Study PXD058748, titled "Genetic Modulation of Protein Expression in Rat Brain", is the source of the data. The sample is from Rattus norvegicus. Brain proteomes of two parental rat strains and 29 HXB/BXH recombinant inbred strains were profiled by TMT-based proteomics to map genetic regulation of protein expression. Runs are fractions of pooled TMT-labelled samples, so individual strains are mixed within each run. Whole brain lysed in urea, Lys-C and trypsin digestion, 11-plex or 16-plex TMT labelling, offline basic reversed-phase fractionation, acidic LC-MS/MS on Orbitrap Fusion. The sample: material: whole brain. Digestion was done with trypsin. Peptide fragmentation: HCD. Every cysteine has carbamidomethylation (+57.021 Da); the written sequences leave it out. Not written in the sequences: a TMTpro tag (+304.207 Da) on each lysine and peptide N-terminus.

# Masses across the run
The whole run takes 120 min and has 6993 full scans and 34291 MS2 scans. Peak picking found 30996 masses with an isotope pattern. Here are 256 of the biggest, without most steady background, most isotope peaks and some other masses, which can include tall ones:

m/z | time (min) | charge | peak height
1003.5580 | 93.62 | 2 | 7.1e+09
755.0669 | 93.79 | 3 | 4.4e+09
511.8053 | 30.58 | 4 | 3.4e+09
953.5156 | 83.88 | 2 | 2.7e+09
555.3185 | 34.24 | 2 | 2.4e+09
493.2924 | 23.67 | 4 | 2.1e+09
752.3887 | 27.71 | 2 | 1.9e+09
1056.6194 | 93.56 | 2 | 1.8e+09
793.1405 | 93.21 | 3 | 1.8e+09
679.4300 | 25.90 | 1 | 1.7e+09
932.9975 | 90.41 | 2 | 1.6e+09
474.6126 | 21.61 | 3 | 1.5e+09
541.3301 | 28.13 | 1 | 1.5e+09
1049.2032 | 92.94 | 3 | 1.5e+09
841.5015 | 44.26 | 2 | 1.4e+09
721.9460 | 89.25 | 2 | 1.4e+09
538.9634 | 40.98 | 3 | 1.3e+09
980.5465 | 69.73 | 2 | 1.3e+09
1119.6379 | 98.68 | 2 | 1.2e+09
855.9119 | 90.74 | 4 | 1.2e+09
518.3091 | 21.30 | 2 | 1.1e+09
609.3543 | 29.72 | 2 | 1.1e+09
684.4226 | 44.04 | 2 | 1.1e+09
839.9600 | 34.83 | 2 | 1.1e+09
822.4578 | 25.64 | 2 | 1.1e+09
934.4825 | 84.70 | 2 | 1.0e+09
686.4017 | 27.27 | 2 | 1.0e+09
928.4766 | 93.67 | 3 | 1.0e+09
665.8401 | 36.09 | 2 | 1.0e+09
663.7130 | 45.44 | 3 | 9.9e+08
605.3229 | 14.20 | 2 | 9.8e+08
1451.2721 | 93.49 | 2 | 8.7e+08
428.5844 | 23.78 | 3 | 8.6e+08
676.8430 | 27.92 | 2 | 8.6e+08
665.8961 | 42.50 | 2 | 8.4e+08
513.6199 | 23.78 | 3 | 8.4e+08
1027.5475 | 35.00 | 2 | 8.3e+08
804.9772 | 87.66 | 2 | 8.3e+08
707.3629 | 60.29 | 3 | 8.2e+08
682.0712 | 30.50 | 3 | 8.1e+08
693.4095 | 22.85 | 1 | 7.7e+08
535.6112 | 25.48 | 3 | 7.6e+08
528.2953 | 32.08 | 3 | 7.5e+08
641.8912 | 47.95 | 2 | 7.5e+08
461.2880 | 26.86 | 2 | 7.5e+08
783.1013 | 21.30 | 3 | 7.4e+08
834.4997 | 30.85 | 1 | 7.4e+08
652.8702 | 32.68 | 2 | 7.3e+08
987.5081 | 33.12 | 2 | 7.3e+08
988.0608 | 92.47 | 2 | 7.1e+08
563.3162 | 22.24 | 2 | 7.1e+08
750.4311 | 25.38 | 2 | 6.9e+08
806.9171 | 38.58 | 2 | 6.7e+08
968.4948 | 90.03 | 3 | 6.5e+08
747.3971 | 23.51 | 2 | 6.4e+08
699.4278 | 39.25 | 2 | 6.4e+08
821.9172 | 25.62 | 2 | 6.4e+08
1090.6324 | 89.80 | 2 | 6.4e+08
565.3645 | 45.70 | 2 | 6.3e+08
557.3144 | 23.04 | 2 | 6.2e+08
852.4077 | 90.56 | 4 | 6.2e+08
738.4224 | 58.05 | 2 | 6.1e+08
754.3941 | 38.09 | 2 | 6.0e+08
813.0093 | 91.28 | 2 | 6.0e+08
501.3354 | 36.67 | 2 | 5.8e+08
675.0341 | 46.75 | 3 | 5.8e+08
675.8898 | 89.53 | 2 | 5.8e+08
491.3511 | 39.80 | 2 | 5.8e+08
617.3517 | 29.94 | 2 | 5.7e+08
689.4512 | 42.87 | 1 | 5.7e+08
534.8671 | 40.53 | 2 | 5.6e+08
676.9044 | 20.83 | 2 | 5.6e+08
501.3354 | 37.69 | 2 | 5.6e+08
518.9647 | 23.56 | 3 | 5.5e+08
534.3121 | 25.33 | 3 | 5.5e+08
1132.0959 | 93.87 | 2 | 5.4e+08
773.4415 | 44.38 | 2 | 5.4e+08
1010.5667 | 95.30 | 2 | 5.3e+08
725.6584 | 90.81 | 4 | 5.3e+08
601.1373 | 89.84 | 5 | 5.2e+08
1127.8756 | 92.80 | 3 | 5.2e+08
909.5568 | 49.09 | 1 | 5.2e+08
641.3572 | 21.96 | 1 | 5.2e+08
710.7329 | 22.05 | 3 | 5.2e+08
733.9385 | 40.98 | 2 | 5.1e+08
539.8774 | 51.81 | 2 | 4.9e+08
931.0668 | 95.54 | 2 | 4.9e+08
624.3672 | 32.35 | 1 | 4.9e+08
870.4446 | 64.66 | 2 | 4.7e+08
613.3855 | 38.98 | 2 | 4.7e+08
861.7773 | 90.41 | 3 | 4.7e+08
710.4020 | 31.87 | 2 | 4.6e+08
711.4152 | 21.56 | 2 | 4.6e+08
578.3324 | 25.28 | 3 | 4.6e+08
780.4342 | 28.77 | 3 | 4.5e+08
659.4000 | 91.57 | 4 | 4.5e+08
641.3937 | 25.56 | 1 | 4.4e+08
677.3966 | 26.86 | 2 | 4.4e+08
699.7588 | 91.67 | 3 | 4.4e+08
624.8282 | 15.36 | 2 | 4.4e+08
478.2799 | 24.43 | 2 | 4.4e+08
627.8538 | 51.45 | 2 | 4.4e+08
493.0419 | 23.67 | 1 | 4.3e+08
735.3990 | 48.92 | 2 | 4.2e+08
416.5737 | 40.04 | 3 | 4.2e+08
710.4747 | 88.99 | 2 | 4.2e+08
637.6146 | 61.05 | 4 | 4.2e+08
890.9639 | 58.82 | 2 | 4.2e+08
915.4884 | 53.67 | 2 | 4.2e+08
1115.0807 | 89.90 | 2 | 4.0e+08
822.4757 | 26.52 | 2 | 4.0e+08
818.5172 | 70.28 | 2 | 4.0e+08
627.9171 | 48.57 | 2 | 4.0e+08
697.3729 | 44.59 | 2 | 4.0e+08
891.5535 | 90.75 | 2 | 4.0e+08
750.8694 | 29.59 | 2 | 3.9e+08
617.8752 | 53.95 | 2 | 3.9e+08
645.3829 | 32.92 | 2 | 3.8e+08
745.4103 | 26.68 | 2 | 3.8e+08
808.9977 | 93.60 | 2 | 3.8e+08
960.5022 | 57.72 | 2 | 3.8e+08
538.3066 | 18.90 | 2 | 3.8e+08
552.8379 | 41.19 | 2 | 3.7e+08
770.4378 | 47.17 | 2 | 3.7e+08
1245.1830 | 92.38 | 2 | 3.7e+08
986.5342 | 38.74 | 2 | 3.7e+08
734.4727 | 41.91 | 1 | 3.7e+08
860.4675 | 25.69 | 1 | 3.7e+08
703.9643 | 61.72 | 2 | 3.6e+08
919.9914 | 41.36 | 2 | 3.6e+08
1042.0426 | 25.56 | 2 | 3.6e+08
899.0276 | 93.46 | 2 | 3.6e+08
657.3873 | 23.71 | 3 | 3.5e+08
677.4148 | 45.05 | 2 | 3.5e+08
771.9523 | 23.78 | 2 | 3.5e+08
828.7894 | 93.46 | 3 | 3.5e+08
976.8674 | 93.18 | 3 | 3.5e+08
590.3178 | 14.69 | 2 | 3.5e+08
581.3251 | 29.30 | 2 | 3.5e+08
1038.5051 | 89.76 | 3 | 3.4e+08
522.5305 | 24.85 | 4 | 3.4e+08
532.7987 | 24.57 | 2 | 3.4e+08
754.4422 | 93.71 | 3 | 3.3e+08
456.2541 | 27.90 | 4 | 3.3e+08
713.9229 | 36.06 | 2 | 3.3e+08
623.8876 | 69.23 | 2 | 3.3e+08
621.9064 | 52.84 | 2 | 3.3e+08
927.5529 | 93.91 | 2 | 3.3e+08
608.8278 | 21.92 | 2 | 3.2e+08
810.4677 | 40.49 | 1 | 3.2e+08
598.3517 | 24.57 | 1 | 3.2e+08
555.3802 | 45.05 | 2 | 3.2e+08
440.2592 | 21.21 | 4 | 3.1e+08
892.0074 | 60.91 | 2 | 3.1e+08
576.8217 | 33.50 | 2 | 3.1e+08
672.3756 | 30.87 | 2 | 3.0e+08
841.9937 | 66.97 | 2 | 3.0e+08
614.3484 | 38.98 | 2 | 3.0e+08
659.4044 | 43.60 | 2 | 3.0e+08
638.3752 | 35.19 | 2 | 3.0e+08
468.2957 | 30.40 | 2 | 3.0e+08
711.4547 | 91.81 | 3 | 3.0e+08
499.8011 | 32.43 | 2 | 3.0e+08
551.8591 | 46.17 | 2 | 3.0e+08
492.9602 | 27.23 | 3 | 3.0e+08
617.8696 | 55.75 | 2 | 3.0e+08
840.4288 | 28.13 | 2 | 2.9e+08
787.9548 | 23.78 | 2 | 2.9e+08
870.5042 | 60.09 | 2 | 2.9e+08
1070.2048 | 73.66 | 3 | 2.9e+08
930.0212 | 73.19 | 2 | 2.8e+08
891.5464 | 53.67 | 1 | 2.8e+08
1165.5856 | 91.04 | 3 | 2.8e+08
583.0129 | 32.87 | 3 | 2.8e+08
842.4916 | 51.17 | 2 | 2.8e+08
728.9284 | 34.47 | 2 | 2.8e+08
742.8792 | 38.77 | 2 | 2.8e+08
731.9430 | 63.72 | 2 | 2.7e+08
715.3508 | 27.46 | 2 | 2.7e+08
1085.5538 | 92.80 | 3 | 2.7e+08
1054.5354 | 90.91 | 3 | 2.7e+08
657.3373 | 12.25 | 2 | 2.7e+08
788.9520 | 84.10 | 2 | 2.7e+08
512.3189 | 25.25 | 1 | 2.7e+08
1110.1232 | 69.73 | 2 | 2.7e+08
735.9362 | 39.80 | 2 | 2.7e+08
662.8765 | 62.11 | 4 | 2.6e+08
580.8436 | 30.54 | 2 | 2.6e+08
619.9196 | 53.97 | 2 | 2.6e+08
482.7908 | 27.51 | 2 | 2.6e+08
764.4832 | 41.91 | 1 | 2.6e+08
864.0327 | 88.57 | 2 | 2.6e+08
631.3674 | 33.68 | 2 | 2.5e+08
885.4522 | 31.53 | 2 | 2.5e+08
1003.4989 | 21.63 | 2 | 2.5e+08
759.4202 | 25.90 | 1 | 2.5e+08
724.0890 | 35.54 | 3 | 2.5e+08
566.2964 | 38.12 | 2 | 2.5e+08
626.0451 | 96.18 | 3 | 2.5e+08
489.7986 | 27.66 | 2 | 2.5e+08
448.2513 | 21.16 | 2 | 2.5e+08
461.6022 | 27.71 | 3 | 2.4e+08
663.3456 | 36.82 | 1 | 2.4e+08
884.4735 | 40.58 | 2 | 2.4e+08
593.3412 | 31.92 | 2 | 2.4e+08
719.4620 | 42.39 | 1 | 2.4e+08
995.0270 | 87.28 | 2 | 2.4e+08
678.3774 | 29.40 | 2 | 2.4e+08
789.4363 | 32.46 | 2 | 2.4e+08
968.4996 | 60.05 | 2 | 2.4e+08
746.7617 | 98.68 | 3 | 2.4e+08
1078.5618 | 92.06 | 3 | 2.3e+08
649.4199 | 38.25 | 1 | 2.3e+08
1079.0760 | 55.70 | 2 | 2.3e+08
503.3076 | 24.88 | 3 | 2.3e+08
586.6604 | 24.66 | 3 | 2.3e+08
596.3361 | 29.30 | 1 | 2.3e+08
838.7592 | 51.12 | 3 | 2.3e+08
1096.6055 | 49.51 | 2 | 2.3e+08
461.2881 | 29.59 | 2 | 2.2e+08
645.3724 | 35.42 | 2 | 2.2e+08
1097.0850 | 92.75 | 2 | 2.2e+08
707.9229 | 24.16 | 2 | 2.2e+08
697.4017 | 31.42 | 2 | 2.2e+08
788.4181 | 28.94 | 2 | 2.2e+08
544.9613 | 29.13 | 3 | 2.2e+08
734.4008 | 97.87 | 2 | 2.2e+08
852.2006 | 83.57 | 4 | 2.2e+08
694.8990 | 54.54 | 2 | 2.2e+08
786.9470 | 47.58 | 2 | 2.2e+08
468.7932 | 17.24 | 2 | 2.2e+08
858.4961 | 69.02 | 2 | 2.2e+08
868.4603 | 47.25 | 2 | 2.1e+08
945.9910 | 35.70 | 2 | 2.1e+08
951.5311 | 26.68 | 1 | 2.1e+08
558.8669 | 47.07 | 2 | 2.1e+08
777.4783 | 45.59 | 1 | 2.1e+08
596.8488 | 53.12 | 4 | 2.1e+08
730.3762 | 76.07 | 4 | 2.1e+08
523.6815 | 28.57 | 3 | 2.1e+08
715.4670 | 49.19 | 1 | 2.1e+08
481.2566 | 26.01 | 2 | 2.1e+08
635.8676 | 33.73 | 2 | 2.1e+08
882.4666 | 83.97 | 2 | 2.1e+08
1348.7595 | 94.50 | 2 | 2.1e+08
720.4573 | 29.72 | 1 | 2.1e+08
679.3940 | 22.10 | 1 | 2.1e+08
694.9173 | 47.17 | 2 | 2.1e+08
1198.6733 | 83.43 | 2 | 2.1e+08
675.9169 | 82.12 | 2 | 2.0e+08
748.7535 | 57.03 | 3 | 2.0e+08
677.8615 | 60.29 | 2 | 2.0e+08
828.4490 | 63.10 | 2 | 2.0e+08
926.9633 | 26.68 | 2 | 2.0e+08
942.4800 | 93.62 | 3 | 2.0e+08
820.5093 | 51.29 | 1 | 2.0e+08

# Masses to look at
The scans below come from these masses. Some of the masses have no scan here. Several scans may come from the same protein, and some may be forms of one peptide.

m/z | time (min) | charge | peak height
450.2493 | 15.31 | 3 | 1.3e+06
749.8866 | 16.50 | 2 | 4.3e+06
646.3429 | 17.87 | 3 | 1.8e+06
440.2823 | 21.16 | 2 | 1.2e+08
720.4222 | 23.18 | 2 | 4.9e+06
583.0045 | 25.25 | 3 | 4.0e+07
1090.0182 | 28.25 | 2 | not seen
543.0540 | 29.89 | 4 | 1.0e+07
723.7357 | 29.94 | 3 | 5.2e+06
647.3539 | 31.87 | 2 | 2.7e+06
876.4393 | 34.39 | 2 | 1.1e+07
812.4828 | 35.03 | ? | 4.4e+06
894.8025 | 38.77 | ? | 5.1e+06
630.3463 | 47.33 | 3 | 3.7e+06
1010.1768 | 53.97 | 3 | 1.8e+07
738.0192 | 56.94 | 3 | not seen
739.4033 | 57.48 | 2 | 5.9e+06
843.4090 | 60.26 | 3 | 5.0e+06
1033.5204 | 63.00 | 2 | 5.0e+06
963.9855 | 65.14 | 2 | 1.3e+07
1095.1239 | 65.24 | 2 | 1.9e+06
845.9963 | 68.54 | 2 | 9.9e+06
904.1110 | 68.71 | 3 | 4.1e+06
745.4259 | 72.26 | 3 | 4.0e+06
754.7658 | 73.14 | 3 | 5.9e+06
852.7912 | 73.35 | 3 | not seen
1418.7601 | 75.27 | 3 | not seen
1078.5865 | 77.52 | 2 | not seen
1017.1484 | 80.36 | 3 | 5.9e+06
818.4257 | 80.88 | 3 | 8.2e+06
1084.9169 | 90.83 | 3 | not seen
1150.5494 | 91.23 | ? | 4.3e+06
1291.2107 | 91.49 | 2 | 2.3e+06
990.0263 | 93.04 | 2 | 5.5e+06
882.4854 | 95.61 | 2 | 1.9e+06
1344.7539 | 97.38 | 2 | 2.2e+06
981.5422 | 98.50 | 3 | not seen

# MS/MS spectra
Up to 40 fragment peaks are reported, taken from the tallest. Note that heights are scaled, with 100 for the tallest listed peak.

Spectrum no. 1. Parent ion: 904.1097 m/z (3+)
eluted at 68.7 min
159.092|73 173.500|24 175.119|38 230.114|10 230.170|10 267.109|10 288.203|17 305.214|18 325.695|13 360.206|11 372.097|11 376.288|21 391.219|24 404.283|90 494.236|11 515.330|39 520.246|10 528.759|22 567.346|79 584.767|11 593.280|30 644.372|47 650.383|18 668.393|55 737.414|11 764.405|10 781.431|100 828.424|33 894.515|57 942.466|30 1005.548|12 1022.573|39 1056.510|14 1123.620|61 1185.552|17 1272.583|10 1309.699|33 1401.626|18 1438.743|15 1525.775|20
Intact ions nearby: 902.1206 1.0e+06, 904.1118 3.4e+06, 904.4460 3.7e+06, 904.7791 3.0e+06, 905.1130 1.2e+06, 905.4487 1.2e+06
Proposed peptide: VYTCNNESEWTQIHENIIR (99%)
Peak assignments: 159.092 [immonium W], 175.119 [y1], 230.114 [int TQ], 267.109 [int HE], 288.203 [y2], 305.214 [intact tag], 376.288 [a1], 391.219 [y6(2+)], 404.283 [b1], 494.236 [int IHEN], 515.330 [y4], 567.346 [b2], 644.372 [y5], 650.383 [b3-18], 668.393 [b3], 764.405 [y6-17], 781.431 [y6], 828.424 [b4], 894.515 [y7], 942.466 [b5], 1005.548 [y8-17], 1022.573 [y8], 1056.510 [b6], 1123.620 [y9], 1185.552 [b7], 1272.583 [b8], 1309.699 [y10], 1401.626 [b9], 1438.743 [y11], 1525.775 [y12]

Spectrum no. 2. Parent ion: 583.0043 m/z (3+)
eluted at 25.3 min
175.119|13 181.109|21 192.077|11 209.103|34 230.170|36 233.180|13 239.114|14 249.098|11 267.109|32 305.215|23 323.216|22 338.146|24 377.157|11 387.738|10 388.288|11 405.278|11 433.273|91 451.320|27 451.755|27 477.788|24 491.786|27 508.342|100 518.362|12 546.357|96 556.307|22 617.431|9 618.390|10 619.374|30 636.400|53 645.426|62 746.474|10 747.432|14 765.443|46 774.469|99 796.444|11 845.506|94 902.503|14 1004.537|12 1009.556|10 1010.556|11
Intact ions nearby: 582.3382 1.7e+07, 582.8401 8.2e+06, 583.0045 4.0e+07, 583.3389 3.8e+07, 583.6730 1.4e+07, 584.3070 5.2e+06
Proposed peptide: QLVEAHEQGK (99%)
Peak assignments: 181.109 [int AH-28], 209.103 [int AH], 239.114 [int HE-28], 249.098 [int HE-18], 267.109 [int HE], 305.215 [intact tag], 338.146 [int EAH], 405.278 [a1], 433.273 [b1], 451.320 [y1], 451.755 [y5(2+)], 491.786 [b6(2+)], 508.342 [y2], 518.362 [a2], 546.357 [b2], 556.307 [b7(2+)], 617.431 [a3], 618.390 [y3-18], 619.374 [y3-17], 636.400 [y3], 645.426 [b3], 746.474 [a4], 747.432 [y4-18], 765.443 [y4], 774.469 [b4], 845.506 [b5], 902.503 [y5]

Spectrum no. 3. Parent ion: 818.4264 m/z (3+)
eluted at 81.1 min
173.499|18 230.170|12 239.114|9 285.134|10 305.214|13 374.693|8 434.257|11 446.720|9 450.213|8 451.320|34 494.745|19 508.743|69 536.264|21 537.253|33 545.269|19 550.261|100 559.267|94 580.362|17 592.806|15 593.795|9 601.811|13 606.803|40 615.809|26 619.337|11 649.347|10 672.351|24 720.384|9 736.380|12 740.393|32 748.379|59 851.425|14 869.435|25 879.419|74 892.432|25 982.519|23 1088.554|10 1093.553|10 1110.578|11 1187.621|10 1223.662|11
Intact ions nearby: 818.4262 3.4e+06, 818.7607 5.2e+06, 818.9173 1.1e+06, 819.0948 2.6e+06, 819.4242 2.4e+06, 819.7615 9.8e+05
Proposed peptide: EANEMHTLLQLECEK (99%)
Peak assignments: 239.114 [int HT], 305.214 [intact tag], 434.257 [b1], 451.320 [y1], 508.743 [b6(2+)], 550.261 [b7-18(2+)], 559.267 [b7(2+)], 580.362 [y2], 606.803 [b8-18(2+)], 615.809 [b8(2+)], 619.337 [b3], 672.351 [b9(2+)], 720.384 [a4], 736.380 [b10(2+)], 740.393 [y3], 748.379 [b4], 851.425 [y4-18], 869.435 [y4], 879.419 [b5], 982.519 [y5], 1093.553 [y6-17], 1110.578 [y6], 1223.662 [y7]

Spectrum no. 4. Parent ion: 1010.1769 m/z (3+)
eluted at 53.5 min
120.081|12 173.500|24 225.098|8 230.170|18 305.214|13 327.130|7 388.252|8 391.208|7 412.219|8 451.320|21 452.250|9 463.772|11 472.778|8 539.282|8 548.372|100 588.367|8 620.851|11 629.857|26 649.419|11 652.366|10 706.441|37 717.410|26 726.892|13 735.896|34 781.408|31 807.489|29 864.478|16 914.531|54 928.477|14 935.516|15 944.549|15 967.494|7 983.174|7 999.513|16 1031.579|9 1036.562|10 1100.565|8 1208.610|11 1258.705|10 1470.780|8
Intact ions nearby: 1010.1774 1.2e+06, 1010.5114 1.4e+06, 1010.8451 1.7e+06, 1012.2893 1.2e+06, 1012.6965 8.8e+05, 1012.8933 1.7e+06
Proposed peptide: M[+15.9949]SLEFATGDGTQPNGGLSHTGTPK selected as M+1 (90%)
Peak assignments: 120.081 [immonium F], 225.098 [int SH], 305.214 [intact tag], 451.320 [y1], 452.250 [b1], 463.772 [y6-18(2+)], 472.778 [y6(2+)], 539.282 [b2], 548.372 [y2], 588.367 [b3-64], 620.851 [y10-18(2+)], 629.857 [y10(2+)], 649.419 [y3], 652.366 [b3], 706.441 [y4], 717.410 [b4-64], 726.892 [y12-17(2+)], 781.408 [b4], 807.489 [y5], 864.478 [b5-64], 928.477 [b5], 935.516 [b6-64], 944.549 [y6], 999.513 [b6], 1031.579 [y7], 1036.562 [b7-64], 1100.565 [b7], 1208.610 [b9-64], 1258.705 [y10]

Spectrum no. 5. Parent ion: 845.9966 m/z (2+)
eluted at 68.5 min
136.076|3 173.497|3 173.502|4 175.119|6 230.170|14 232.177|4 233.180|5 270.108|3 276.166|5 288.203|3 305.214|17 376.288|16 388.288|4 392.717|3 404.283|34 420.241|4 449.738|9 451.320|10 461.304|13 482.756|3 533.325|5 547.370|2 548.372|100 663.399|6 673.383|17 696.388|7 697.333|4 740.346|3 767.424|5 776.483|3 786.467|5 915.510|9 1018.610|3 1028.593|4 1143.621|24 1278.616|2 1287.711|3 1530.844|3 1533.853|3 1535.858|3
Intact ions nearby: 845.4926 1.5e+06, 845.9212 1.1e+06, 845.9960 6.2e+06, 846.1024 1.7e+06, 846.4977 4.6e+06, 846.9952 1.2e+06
Proposed peptide: VGPDLELDPK (99%)
Peak assignments: 270.108 [int GPD], 305.214 [intact tag], 376.288 [a1], 404.283 [b1], 451.320 [y1], 461.304 [b2], 548.372 [y2], 663.399 [y3], 673.383 [b4], 776.483 [y4], 786.467 [b5], 915.510 [b6], 1018.610 [y6], 1028.593 [b7], 1143.621 [b8], 1287.711 [y9]

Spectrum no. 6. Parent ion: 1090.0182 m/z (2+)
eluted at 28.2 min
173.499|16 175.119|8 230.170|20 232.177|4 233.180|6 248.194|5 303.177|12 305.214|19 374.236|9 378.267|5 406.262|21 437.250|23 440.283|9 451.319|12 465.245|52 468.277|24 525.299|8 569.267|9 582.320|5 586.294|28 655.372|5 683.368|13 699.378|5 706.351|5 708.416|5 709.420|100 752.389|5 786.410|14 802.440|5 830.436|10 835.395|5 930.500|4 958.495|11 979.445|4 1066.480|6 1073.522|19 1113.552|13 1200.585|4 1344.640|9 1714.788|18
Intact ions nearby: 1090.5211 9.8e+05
Proposed peptide: CPGSEGSSPTESIPGEGAR (99%)
Peak assignments: 175.119 [y1], 303.177 [y3], 305.214 [intact tag], 437.250 [a1], 465.245 [b1], 569.267 [y6-17], 586.294 [y6], 699.378 [y7], 706.351 [b4], 786.410 [y8], 835.395 [b5], 979.445 [b7], 1066.480 [b8], 1113.552 [y11], 1200.585 [y12], 1344.640 [y14], 1714.788 [y18]

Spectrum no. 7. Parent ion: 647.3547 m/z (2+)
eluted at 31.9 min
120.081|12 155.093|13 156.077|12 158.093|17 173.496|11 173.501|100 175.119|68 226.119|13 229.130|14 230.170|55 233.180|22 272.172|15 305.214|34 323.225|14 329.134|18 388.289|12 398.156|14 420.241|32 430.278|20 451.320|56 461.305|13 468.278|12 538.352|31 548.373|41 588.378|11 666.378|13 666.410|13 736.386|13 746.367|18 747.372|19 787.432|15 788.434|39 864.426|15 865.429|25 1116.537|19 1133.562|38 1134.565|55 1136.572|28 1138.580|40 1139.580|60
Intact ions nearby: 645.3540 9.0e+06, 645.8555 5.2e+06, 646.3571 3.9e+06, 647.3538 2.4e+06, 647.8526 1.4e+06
Proposed peptide: SDVEELAAR (90%)
Peak assignments: 158.093 [y1-17], 175.119 [y1], 229.130 [y2-17], 305.214 [intact tag], 430.278 [y4], 787.432 [y7], 864.426 [b5]

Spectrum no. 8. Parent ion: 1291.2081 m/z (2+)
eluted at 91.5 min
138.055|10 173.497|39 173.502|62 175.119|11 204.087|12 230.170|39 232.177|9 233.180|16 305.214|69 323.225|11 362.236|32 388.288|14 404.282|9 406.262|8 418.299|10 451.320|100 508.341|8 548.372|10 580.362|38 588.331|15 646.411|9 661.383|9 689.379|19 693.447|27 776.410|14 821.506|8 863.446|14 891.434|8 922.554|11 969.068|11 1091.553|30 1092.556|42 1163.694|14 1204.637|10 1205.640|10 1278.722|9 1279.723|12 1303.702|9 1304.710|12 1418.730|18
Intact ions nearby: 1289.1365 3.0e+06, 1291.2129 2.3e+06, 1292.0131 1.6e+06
Proposed peptide: GPETSSLDLVDIQTQLEK (99%)
Peak assignments: 305.214 [intact tag], 362.236 [b1], 451.320 [y1], 580.362 [y2], 588.331 [b3], 661.383 [a4], 689.379 [b4], 693.447 [y3], 776.410 [b5], 821.506 [y4], 863.446 [b6], 922.554 [y5], 1091.553 [b8], 1163.694 [y7], 1204.637 [b9], 1205.640 [b9+i], 1278.722 [y8], 1279.723 [y8+i], 1303.702 [b10], 1304.710 [b10+i], 1418.730 [b11]

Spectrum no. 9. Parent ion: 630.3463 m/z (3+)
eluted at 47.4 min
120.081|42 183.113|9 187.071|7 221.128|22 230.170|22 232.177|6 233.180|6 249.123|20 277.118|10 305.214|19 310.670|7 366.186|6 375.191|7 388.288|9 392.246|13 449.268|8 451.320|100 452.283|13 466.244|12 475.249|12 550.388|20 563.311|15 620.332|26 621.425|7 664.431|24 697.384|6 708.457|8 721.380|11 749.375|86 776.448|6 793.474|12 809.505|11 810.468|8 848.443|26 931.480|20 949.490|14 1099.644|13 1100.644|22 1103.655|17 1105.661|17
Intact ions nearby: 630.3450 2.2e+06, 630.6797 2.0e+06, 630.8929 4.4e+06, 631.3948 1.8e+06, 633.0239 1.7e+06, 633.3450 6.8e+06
Proposed peptide: SGNGEVTFENVK (99%)
Peak assignments: 120.081 [immonium F], 187.071 [int GE], 221.128 [int TF-28], 249.123 [int TF], 277.118 [int FE], 305.214 [intact tag], 392.246 [b1], 449.268 [b2], 451.320 [y1], 550.388 [y2], 563.311 [b3], 620.332 [b4], 664.431 [y3], 721.380 [a5], 749.375 [b5], 776.448 [y4-17], 793.474 [y4], 848.443 [b6], 931.480 [b7-18], 949.490 [b7]

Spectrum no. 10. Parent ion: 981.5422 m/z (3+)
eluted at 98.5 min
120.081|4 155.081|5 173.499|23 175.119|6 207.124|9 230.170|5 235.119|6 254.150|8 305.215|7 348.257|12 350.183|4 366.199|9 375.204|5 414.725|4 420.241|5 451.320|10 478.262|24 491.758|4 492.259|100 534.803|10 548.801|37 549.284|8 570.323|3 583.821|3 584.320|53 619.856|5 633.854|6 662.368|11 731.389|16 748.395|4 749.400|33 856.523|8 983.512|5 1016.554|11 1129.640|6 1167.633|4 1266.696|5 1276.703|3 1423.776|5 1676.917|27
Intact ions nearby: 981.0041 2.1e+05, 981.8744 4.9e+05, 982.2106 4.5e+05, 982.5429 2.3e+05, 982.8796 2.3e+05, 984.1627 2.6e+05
Proposed peptide: DEISPHLAVPGVFFICPLTGVTLR (99%)
Peak assignments: 120.081 [immonium F], 155.081 [int PG], 175.119 [y1], 207.124 [int PH-28], 235.119 [int PH], 254.150 [int VPG], 305.215 [intact tag], 420.241 [b1], 492.259 [b6(2+)], 548.801 [b7(2+)], 549.284 [b2], 584.320 [b8(2+)], 633.854 [b9(2+)], 662.368 [b3], 731.389 [b4-18], 749.400 [b4], 856.523 [y8], 983.512 [b6], 1016.554 [y9], 1129.640 [y10], 1167.633 [b8], 1266.696 [b9], 1276.703 [y11], 1423.776 [y12], 1676.917 [y15]

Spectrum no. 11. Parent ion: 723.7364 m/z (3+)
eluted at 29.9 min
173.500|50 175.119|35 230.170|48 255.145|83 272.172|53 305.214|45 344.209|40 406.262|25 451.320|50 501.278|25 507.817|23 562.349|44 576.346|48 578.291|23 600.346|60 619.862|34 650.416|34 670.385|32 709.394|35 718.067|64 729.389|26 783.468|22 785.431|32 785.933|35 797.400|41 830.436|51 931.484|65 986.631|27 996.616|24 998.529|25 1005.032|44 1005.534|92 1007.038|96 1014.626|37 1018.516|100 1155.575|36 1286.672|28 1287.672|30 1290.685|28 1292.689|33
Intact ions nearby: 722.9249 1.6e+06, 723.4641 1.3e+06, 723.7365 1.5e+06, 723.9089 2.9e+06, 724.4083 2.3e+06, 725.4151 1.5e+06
Proposed peptide: RPELLTHSTTEVTQPR (99%)
Peak assignments: 175.119 [y1], 255.145 [y2-17], 272.172 [y2], 305.214 [intact tag], 344.209 [b3(2+)], 501.278 [y4], 507.817 [b6(2+)], 576.346 [b7(2+)], 578.291 [y10(2+)], 600.346 [y5], 619.862 [b8(2+)], 670.385 [b9(2+)], 718.067 [parent-17(3+)], 729.389 [y6], 783.468 [b4-17], 785.431 [b11(2+)], 785.933 [b11(2+)+i], 830.436 [y7], 931.484 [y8], 986.631 [a6], 996.616 [b6-18], 1014.626 [b6], 1018.516 [y9], 1155.575 [y10]

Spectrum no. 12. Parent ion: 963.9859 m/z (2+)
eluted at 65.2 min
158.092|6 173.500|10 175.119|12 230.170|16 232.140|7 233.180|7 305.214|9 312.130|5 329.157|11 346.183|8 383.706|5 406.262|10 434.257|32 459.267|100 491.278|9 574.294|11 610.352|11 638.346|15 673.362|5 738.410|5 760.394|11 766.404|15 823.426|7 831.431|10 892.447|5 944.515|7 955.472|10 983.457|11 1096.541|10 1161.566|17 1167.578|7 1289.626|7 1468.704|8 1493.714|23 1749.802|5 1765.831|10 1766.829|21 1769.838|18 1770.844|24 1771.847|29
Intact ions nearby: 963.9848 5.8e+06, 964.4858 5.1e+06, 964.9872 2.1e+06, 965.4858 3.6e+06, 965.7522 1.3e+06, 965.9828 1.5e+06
Proposed peptide: EGFQGCLASVDLNGR (99%)
Peak assignments: 158.092 [y1-17], 175.119 [y1], 232.140 [y2], 305.214 [intact tag], 329.157 [y3-17], 346.183 [y3], 406.262 [a1], 434.257 [b1], 459.267 [y4], 491.278 [b2], 574.294 [y5], 610.352 [a3], 638.346 [b3], 673.362 [y6], 738.410 [a4], 760.394 [y7], 766.404 [b4], 823.426 [b5], 831.431 [y8], 944.515 [y9], 955.472 [parent-17(2+)], 983.457 [b6], 1096.541 [b7], 1161.566 [y11], 1167.578 [b8], 1289.626 [y12], 1468.704 [b11], 1493.714 [y14]

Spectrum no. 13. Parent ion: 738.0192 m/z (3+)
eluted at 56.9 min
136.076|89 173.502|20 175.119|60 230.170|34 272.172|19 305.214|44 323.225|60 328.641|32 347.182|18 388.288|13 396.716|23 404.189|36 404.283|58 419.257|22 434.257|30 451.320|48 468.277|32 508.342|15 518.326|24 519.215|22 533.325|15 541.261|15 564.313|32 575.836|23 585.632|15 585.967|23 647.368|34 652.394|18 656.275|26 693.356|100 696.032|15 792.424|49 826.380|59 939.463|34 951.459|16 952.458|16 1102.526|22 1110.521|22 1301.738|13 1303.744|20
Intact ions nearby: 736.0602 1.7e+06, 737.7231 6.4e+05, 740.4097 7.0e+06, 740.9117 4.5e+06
Proposed peptide: VCEVCSAYLGLHDNDR (99%)
Peak assignments: 136.076 [immonium Y], 175.119 [y1], 305.214 [intact tag], 328.641 [y5(2+)], 404.189 [y3], 404.283 [b1], 519.215 [y4], 564.313 [b2], 656.275 [y5], 693.356 [b3], 792.424 [b4], 826.380 [y7], 939.463 [y8], 952.458 [b5], 1102.526 [y9], 1110.521 [b7]

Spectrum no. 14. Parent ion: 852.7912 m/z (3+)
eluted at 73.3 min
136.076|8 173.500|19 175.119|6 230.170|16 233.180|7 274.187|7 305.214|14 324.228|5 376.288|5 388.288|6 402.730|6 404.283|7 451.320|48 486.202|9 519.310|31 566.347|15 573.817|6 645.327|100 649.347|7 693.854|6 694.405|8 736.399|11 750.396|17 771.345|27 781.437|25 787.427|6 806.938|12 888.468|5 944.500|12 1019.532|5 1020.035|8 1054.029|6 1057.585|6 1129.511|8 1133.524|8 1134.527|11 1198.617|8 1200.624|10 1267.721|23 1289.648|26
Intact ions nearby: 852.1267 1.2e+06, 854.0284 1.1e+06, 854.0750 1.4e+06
Proposed peptide: VDERPCIDPLLYSQDK (99%)
Peak assignments: 136.076 [immonium Y], 305.214 [intact tag], 324.228 [int PLL], 376.288 [a1], 402.730 [b4(2+)], 404.283 [b1], 451.320 [y1], 486.202 [int PCID], 519.310 [b2], 566.347 [y2], 645.327 [b8(2+)], 693.854 [b9(2+)], 694.405 [y3], 750.396 [b10(2+)], 781.437 [y4], 787.427 [b4-17], 806.938 [b11(2+)], 888.468 [b12(2+)], 944.500 [y5], 1019.532 [y14(2+)], 1020.035 [y14(2+)+i], 1057.585 [y6], 1267.721 [y8], 1289.648 [b8]

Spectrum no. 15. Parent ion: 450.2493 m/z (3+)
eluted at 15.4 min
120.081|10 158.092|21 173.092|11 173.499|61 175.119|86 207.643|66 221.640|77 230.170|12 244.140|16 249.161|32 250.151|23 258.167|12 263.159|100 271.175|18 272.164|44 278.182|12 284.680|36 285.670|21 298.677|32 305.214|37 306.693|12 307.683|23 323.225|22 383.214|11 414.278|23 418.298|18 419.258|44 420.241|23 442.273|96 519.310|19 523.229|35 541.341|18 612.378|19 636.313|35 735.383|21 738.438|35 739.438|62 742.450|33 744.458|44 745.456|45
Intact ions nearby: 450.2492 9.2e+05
Proposed peptide: HTAVICTSR (99%)
Peak assignments: 158.092 [y1-17], 173.092 [int TA], 175.119 [y1], 221.640 [b1(2+)], 244.140 [y2-18], 263.159 [b2-18(2+)], 272.164 [b2(2+)], 298.677 [b3-18(2+)], 305.214 [intact tag], 307.683 [b3(2+)], 414.278 [a1], 442.273 [b1], 523.229 [y4], 636.313 [y5], 735.383 [y6]

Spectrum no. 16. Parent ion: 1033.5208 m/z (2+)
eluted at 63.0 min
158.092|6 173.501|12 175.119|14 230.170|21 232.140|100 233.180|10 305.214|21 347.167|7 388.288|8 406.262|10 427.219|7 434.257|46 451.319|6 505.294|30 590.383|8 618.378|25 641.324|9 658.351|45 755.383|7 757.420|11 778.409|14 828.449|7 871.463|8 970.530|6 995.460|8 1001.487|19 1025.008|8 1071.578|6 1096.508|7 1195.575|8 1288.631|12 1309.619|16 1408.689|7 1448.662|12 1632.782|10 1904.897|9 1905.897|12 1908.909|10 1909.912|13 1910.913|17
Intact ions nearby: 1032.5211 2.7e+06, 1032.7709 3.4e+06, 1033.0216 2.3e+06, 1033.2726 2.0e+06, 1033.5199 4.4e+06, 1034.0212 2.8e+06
Proposed peptide: EALCGCTVNVPTLDGR (99%)
Peak assignments: 158.092 [y1-17], 175.119 [y1], 232.140 [y2], 305.214 [intact tag], 347.167 [y3], 406.262 [a1], 427.219 [int PTLD], 434.257 [b1], 505.294 [b2], 590.383 [a3], 618.378 [b3], 641.324 [y6-17], 658.351 [y6], 757.420 [y7], 778.409 [b4], 871.463 [y8], 970.530 [y9], 995.460 [b6], 1025.008 [parent-17(2+)], 1071.578 [y10], 1096.508 [b7], 1195.575 [b8], 1288.631 [y12], 1309.619 [b9], 1408.689 [b10], 1448.662 [y13], 1632.782 [y15]

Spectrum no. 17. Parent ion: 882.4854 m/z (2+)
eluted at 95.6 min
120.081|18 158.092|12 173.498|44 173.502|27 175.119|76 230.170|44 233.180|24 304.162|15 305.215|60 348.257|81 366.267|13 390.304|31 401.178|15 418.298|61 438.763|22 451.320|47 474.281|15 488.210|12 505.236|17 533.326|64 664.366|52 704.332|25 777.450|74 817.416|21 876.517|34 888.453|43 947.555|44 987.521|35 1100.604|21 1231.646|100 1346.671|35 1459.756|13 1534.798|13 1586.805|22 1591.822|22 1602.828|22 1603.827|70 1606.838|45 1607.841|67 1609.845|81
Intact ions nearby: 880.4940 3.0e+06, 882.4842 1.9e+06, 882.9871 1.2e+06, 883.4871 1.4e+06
Proposed peptide: LDMLVALAQSNER (99%)
Peak assignments: 158.092 [y1-17], 175.119 [y1], 304.162 [y2], 305.215 [intact tag], 390.304 [a1], 401.178 [y3-17], 418.298 [b1], 488.210 [y4-17], 505.236 [y4], 533.326 [b2], 664.366 [b3], 704.332 [y6], 777.450 [b4], 817.416 [y7], 876.517 [b5], 888.453 [y8], 947.555 [b6], 987.521 [y9], 1100.604 [y10], 1231.646 [y11], 1346.671 [y12]

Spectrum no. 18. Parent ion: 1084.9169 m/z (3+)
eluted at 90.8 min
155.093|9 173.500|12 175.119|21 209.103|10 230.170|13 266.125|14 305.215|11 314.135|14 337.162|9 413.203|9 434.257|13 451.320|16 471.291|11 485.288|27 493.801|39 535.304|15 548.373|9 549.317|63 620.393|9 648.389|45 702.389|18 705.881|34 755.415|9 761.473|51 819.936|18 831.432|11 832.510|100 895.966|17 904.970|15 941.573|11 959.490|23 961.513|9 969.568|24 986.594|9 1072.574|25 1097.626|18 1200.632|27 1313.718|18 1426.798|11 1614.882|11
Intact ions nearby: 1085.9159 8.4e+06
Proposed peptide: ETIIAHQPTDVESTLLQLQEQNTAIR (99%)
Peak assignments: 175.119 [y1], 209.103 [int AH], 266.125 [int HQ], 305.215 [intact tag], 314.135 [int PTD], 337.162 [int AHQ], 413.203 [int PTDV], 434.257 [b1], 485.288 [b6(2+)], 535.304 [b2], 549.317 [b7(2+)], 620.393 [a3], 648.389 [b3], 702.389 [y6], 705.881 [b10(2+)], 755.415 [b11(2+)], 761.473 [b4], 819.936 [b12(2+)], 831.432 [y7], 832.510 [b5], 904.970 [b14-18(2+)], 941.573 [a6], 959.490 [y8], 961.513 [b15-18(2+)], 969.568 [b6], 1072.574 [y9], 1097.626 [b7], 1200.632 [y10], 1313.718 [y11], 1426.798 [y12], 1614.882 [y14]

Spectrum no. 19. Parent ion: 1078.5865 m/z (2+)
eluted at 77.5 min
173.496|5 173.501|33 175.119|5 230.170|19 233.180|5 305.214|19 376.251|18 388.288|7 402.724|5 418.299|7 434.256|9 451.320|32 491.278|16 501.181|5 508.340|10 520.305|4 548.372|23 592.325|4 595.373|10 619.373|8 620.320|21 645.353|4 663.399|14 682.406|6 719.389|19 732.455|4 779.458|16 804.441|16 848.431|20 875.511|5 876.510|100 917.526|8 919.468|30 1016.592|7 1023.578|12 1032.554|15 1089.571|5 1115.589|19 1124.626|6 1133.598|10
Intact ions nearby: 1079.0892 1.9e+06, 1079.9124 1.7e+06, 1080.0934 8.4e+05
Proposed peptide: ADEVEALTFPPSSGK (99%)
Peak assignments: 305.214 [intact tag], 376.251 [b1], 451.320 [y1], 491.278 [b2], 508.340 [y2], 592.325 [a3], 595.373 [y3], 620.320 [b3], 682.406 [y4], 719.389 [b4], 779.458 [y5], 848.431 [b5], 876.510 [y6], 919.468 [b6], 1023.578 [y7], 1032.554 [b7], 1115.589 [b8-18], 1124.626 [y8], 1133.598 [b8]

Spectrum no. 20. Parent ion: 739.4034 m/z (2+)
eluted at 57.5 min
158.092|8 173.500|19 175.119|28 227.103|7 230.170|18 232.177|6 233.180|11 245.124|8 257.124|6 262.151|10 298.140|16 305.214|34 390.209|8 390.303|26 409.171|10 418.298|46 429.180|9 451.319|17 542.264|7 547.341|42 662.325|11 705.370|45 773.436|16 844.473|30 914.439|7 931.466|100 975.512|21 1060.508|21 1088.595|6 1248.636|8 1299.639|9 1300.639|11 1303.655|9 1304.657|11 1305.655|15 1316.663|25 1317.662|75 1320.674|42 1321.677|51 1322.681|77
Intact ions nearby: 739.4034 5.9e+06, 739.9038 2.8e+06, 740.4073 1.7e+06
Proposed peptide: IEPEAMLQSR (99%)
Peak assignments: 158.092 [y1-17], 175.119 [y1], 227.103 [int EP], 245.124 [y2-17], 262.151 [y2], 298.140 [int PEA], 305.214 [intact tag], 390.209 [y3], 390.303 [a1], 418.298 [b1], 429.180 [int PEAM], 542.264 [int PEAML], 547.341 [b2], 705.370 [y6], 773.436 [b4], 844.473 [b5], 914.439 [y8-17], 931.466 [y8], 975.512 [b6], 1060.508 [y9], 1088.595 [b7]

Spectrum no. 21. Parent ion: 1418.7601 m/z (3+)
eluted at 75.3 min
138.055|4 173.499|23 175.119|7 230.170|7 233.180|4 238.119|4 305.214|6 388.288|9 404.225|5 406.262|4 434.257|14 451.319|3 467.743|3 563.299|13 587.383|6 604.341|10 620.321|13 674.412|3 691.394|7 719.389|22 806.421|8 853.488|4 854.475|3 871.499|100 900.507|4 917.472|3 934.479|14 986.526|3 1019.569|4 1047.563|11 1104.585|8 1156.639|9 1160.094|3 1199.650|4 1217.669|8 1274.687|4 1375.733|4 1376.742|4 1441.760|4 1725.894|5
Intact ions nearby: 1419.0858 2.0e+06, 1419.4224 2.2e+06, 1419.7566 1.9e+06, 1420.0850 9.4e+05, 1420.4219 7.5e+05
Proposed peptide: EEGVSQLGLGTPSAPESPGKPVSGVQGNDPGISLTQR (99%)
Peak assignments: 175.119 [y1], 305.214 [intact tag], 404.225 [y3], 406.262 [a1], 434.257 [b1], 563.299 [b2], 587.383 [int PGK], 604.341 [y5], 620.321 [b3], 674.412 [int SPGK], 691.394 [a4], 719.389 [b4], 806.421 [b5], 853.488 [y8-18], 854.475 [y8-17], 871.499 [y8], 900.507 [int PESPGK], 934.479 [b6], 986.526 [y9], 1019.569 [a7], 1047.563 [b7], 1104.585 [b8], 1199.650 [y21(2+)], 1217.669 [b9], 1274.687 [b10], 1375.733 [b11], 1376.742 [b11+i]

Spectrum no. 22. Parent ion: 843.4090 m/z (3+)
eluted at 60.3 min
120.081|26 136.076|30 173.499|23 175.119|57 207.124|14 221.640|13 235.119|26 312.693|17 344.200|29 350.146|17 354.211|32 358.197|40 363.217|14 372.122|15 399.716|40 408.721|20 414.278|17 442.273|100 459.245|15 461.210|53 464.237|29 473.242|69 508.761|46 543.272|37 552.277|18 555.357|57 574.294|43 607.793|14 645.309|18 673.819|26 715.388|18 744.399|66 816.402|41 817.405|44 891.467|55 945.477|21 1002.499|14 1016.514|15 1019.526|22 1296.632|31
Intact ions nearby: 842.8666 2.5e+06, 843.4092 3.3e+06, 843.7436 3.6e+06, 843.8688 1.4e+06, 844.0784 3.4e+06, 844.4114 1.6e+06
Proposed peptide: HLCTEASEGGYQFGIIGNDR (99%)
Peak assignments: 120.081 [immonium F], 136.076 [immonium Y], 175.119 [y1], 221.640 [b1(2+)], 358.197 [b3(2+)], 399.716 [b4-18(2+)], 408.721 [b4(2+)], 414.278 [a1], 442.273 [b1], 461.210 [y4], 464.237 [b5-18(2+)], 473.242 [b5(2+)], 508.761 [b6(2+)], 543.272 [b7-18(2+)], 552.277 [b7(2+)], 555.357 [b2], 574.294 [y5], 607.793 [b8-18(2+)], 645.309 [b9(2+)], 673.819 [b10(2+)], 715.388 [b3], 744.399 [y7], 891.467 [y8], 945.477 [b5], 1002.499 [y9-17], 1016.514 [b6], 1019.526 [y9], 1296.632 [y12]

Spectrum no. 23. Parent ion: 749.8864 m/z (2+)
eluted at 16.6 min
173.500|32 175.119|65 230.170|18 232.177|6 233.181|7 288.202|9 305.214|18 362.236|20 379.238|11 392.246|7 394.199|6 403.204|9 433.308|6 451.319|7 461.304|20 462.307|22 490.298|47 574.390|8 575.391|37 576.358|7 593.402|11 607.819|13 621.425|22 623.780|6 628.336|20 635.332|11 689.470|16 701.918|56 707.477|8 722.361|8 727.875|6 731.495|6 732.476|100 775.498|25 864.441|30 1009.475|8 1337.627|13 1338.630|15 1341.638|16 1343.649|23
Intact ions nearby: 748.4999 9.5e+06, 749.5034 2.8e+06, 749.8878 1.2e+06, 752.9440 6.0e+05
Proposed peptide: SQDSTADTTLR (99%)
Peak assignments: 175.119 [y1], 288.202 [y2], 305.214 [intact tag], 392.246 [b1], 490.298 [y4], 635.332 [b3], 722.361 [b4], 864.441 [y8], 1009.475 [b7]

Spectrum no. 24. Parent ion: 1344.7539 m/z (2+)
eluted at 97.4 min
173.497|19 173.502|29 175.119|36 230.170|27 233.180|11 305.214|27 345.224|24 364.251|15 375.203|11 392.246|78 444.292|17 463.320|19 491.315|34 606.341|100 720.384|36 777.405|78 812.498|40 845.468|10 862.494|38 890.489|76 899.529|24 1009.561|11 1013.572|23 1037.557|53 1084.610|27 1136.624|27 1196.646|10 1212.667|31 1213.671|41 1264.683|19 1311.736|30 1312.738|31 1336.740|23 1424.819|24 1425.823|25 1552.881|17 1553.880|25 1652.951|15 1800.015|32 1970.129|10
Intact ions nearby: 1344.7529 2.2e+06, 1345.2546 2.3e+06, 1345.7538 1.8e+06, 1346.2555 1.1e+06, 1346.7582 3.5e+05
Proposed peptide: SVDNGIFVQLVQANSPASLVGLR (99%)
Peak assignments: 175.119 [y1], 305.214 [intact tag], 345.224 [y3], 364.251 [a1], 375.203 [int FVQ], 392.246 [b1], 444.292 [y4], 463.320 [a2], 491.315 [b2], 606.341 [b3], 720.384 [b4], 777.405 [b5], 812.498 [y8], 862.494 [a6], 890.489 [b6], 899.529 [y9], 1009.561 [a7], 1013.572 [y10], 1037.557 [b7], 1084.610 [y11], 1136.624 [b8], 1212.667 [y12], 1213.671 [y12+i], 1264.683 [b9], 1311.736 [y13], 1312.738 [y13+i], 1424.819 [y14], 1425.823 [y14+i], 1552.881 [y15], 1553.880 [y15+i]

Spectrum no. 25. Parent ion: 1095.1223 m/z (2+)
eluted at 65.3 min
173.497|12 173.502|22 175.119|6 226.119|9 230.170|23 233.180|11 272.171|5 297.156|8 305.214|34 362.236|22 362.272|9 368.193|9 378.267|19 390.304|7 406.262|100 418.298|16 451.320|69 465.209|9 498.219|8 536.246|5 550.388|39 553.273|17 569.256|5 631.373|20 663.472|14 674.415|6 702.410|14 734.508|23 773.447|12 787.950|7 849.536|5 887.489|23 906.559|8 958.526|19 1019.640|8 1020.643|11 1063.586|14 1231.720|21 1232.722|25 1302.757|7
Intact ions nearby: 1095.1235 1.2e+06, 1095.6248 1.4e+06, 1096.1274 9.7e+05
Proposed peptide: TPQAANAPDLGDAIVK (99%)
Peak assignments: 226.119 [int PQ], 297.156 [int PQA], 305.214 [intact tag], 368.193 [int PQAA], 378.267 [a1], 406.262 [b1], 451.320 [y1], 498.219 [int PDLGD], 550.388 [y2], 553.273 [int PQAANA], 569.256 [int PDLGDA], 631.373 [b3], 663.472 [y3], 674.415 [a4], 702.410 [b4], 734.508 [y4], 773.447 [b5], 849.536 [y5], 887.489 [b6], 906.559 [y6], 958.526 [b7], 1019.640 [y7], 1231.720 [y9], 1232.722 [y9+i], 1302.757 [y10]

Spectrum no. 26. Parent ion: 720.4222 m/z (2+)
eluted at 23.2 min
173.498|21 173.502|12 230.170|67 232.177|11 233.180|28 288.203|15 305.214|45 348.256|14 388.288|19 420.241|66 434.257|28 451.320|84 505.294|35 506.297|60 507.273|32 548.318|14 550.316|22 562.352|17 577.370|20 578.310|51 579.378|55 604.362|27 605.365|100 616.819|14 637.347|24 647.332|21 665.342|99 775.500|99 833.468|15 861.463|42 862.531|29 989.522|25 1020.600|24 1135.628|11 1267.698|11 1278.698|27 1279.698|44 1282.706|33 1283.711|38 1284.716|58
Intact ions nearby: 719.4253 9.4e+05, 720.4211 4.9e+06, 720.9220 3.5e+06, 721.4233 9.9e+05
Proposed peptide: DSASPVQK (99%)
Peak assignments: 305.214 [intact tag], 420.241 [b1], 451.320 [y1], 507.273 [b2], 550.316 [a3], 562.352 [y2-17], 578.310 [b3], 579.378 [y2], 637.347 [a4], 647.332 [b4-18], 665.342 [b4], 775.500 [y4], 833.468 [a6], 861.463 [b6], 862.531 [y5], 989.522 [b7], 1020.600 [y7]

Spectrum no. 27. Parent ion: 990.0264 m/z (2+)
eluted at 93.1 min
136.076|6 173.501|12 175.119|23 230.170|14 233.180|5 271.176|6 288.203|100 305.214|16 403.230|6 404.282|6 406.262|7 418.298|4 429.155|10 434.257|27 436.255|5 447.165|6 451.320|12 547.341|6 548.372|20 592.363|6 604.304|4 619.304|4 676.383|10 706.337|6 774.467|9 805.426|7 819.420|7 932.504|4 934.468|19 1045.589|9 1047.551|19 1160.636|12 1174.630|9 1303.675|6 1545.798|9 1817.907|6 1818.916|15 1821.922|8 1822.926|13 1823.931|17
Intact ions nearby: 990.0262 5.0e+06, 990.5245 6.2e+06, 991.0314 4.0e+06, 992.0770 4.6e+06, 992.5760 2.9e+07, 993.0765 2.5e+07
Proposed peptide: ELEEELLLSSEDLR (99%)
Peak assignments: 175.119 [y1], 271.176 [y2-17], 288.203 [y2], 305.214 [intact tag], 403.230 [y3], 406.262 [a1], 434.257 [b1], 547.341 [b2], 619.304 [y5], 676.383 [b3], 706.337 [y6], 805.426 [b4], 819.420 [y7], 932.504 [y8], 934.468 [b5], 1045.589 [y9], 1047.551 [b6], 1160.636 [b7], 1174.630 [y10], 1303.675 [y11], 1545.798 [y13]

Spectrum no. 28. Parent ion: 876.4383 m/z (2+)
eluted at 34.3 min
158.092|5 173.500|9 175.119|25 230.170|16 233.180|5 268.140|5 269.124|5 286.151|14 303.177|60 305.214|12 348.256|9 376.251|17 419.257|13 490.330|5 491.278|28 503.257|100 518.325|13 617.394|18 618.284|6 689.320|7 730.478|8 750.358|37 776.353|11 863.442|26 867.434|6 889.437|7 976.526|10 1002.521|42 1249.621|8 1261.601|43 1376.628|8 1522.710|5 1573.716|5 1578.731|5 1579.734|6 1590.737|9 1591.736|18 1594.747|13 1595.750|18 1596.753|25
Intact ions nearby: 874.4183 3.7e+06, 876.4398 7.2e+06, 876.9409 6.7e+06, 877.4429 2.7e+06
Proposed peptide: ADGSDLISADAEQR (99%)
Peak assignments: 158.092 [y1-17], 175.119 [y1], 286.151 [y2-17], 303.177 [y2], 305.214 [intact tag], 348.256 [a1], 376.251 [b1], 491.278 [b2], 503.257 [y4], 618.284 [y5], 689.320 [y6], 750.358 [b5], 776.353 [y7], 863.442 [b6], 867.434 [parent-18(2+)], 889.437 [y8], 976.526 [b7], 1002.521 [y9], 1249.621 [b10], 1261.601 [y12], 1376.628 [y13]

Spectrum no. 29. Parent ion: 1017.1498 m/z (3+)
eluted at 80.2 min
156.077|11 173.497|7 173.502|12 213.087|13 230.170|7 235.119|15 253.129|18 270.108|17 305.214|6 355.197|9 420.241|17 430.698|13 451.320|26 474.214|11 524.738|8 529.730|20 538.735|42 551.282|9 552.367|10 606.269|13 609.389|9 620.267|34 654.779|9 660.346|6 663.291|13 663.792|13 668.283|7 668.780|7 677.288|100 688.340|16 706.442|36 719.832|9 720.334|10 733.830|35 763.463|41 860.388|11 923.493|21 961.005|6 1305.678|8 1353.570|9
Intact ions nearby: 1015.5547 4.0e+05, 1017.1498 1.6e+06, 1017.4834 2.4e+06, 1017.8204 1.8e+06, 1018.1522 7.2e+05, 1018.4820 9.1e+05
Proposed peptide: DMHGDSEYNIMFGPDICGPGTK (99%)
Peak assignments: 213.087 [int PD], 270.108 [int GPD], 305.214 [intact tag], 420.241 [b1], 430.698 [b5(2+)], 451.320 [y1], 474.214 [b6(2+)], 529.730 [b7-18(2+)], 538.735 [b7(2+)], 551.282 [b2], 552.367 [y2], 609.389 [y3], 620.267 [b8(2+)], 660.346 [a3], 668.283 [b9-18(2+)], 668.780 [b9-17(2+)], 677.288 [b9(2+)], 688.340 [b3], 706.442 [y4], 733.830 [b10(2+)], 763.463 [y5], 860.388 [b5], 923.493 [y6], 1305.678 [y10], 1353.570 [b9]

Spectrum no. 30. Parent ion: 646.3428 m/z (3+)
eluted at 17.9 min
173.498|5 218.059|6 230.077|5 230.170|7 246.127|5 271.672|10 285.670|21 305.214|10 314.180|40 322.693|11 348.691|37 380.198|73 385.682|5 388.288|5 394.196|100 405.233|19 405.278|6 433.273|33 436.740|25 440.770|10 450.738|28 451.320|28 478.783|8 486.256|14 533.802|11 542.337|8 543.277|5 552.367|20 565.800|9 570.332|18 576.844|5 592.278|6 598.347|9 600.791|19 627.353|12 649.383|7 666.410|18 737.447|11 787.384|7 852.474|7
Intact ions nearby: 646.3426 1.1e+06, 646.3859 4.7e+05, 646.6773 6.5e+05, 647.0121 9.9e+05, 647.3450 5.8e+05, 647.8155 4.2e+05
Proposed peptide: QHGCLANDANTK (99%)
Peak assignments: 218.059 [int GC], 230.077 [int ND], 285.670 [b2(2+)], 305.214 [intact tag], 314.180 [b3(2+)], 385.682 [b4-17(2+)], 394.196 [b4(2+)], 405.278 [a1], 433.273 [b1], 450.738 [b5(2+)], 451.320 [y1], 486.256 [b6(2+)], 542.337 [a2], 543.277 [b7(2+)], 552.367 [y2], 570.332 [b2], 592.278 [b8-17(2+)], 600.791 [b8(2+)], 627.353 [b3], 649.383 [y3-17], 666.410 [y3], 737.447 [y4], 787.384 [b4], 852.474 [y5]

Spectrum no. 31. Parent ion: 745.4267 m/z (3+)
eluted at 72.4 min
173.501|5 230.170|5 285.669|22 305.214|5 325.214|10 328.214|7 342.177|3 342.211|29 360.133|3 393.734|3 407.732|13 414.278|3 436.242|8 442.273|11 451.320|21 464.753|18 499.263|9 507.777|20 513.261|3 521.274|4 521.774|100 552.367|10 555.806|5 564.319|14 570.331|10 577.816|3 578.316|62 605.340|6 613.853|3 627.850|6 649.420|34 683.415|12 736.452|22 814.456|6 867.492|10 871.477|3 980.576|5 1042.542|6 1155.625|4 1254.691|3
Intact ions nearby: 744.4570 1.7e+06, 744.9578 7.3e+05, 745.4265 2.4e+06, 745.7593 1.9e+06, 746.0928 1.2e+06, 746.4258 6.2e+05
Proposed peptide: HQLMGGNLVIMSPTK (99%)
Peak assignments: 285.669 [b2(2+)], 305.214 [intact tag], 325.214 [y3(2+)], 342.177 [int GGNL], 342.211 [b3(2+)], 360.133 [int MGGN], 407.732 [b4(2+)], 414.278 [a1], 436.242 [b5(2+)], 442.273 [b1], 451.320 [y1], 464.753 [b6(2+)], 513.261 [b7-17(2+)], 521.774 [b7(2+)], 552.367 [y2], 570.331 [b2], 578.316 [b8(2+)], 627.850 [b9(2+)], 649.420 [y3], 683.415 [b3], 736.452 [y4], 814.456 [b4], 867.492 [y5], 871.477 [b5], 980.576 [y6], 1042.542 [b7], 1155.625 [b8], 1254.691 [b9]

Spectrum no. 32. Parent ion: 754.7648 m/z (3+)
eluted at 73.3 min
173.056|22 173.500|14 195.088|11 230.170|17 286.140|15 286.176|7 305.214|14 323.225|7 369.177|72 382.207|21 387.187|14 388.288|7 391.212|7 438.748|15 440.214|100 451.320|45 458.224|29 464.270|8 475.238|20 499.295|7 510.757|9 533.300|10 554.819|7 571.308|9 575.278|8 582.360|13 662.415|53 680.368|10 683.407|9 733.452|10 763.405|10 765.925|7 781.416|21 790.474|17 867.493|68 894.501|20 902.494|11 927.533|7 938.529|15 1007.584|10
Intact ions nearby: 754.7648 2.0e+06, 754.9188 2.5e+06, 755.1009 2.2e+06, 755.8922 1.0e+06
Proposed peptide: NNFTLLTNLHGAPNK (99%)
Peak assignments: 305.214 [intact tag], 451.320 [y1], 464.270 [y6(2+)], 533.300 [b2], 662.415 [y3], 680.368 [b3], 733.452 [y4], 763.405 [b4-18], 781.416 [b4], 790.474 [y5], 894.501 [b5], 927.533 [y6], 1007.584 [b6]

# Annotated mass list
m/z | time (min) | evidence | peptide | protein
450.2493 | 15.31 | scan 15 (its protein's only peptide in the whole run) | HTAVICTSR | Trappc8 (rests on one peptide)
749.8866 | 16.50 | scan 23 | SQDSTADTTLR | Tcof1
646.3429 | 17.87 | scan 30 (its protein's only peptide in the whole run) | QHGCLANDANTK | Arfgap2 (rests on one peptide)
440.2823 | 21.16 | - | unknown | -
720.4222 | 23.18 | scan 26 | DSASPVQK | Tcof1
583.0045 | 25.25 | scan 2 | QLVEAHEQGK | Elp3
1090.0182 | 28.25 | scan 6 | CPGSEGSSPTESIPGEGAR | Sugp2
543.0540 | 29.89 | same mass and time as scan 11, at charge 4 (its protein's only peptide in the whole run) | RPELLTHSTTEVTQPR | Gtf2i (rests on one peptide)
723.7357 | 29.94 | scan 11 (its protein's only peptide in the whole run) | RPELLTHSTTEVTQPR | Gtf2i (rests on one peptide)
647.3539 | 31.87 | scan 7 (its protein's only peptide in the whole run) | SDVEELAAR | Radil (rests on one peptide)
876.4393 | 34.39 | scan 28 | ADGSDLISADAEQR | Pex5l
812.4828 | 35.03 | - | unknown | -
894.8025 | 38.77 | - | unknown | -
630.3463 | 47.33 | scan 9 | SGNGEVTFENVK | Slc25a12
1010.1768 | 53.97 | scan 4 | M[+15.9949]SLEFATGDGTQPNGGLSHTGTPK selected as M+1 | -
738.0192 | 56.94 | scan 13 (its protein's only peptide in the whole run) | VCEVCSAYLGLHDNDR | Luc7l2 (rests on one peptide)
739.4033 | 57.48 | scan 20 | IEPEAMLQSR | Epb41l1
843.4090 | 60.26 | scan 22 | HLCTEASEGGYQFGIIGNDR | Tnks1bp1
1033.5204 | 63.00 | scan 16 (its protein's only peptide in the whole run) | EALCGCTVNVPTLDGR | Dnajb1 (rests on one peptide)
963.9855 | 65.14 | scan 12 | EGFQGCLASVDLNGR | Nrxn1
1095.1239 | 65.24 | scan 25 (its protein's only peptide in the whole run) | TPQAANAPDLGDAIVK | Bltp3b (rests on one peptide)
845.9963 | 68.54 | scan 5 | VGPDLELDPK | Tnks1bp1
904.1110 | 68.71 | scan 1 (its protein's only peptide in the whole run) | VYTCNNESEWTQIHENIIR | Dock3 (rests on one peptide)
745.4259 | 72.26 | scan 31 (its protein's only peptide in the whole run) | HQLMGGNLVIMSPTK | Cntn2 (rests on one peptide)
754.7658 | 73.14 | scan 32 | NNFTLLTNLHGAPNK | Pde4b
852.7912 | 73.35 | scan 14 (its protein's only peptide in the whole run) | VDERPCIDPLLYSQDK | Pofut2 (rests on one peptide)
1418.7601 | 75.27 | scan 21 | EEGVSQLGLGTPSAPESPGKPVSGVQGNDPGISLTQR | Tnks1bp1
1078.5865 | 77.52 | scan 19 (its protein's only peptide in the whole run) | ADEVEALTFPPSSGK | Strn (rests on one peptide)
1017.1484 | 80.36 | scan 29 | DMHGDSEYNIMFGPDICGPGTK | Calr
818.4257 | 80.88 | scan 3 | EANEMHTLLQLECEK | Ktn1
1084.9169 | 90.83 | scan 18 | ETIIAHQPTDVESTLLQLQEQNTAIR | Specc1l
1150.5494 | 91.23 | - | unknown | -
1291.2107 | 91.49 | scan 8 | GPETSSLDLVDIQTQLEK | Pex5l
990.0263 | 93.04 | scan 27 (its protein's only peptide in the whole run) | ELEEELLLSSEDLR | Bcar3 (rests on one peptide)
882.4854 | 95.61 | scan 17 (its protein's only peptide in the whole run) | LDMLVALAQSNER | Rhbdl1 (rests on one peptide)
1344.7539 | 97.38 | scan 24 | SVDNGIFVQLVQANSPASLVGLR | Sdcbp
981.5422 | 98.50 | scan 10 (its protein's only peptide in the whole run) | DEISPHLAVPGVFFICPLTGVTLR | Ubxn6 (rests on one peptide)

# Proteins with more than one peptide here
- Scans 5, 21 and 22: 3 peptides of Tankyrase 1 binding protein 1 (Tnks1bp1, D3ZF26). These scans cover residues 517-553, 1099-1118 and 1345-1354 of its 1705 residues.
- Scans 8 and 28: 2 peptides of Peroxisomal biogenesis factor 5-like (Pex5l, A0ABK0LBC1). These scans cover residues 117-130 and 136-153 of its 603 residues.
- Scans 23 and 26: 2 peptides of Treacle ribosome biogenesis factor 1 (Tcof1, D4A206). These scans cover residues 1129-1139 and 1337-1344 of its 1357 residues.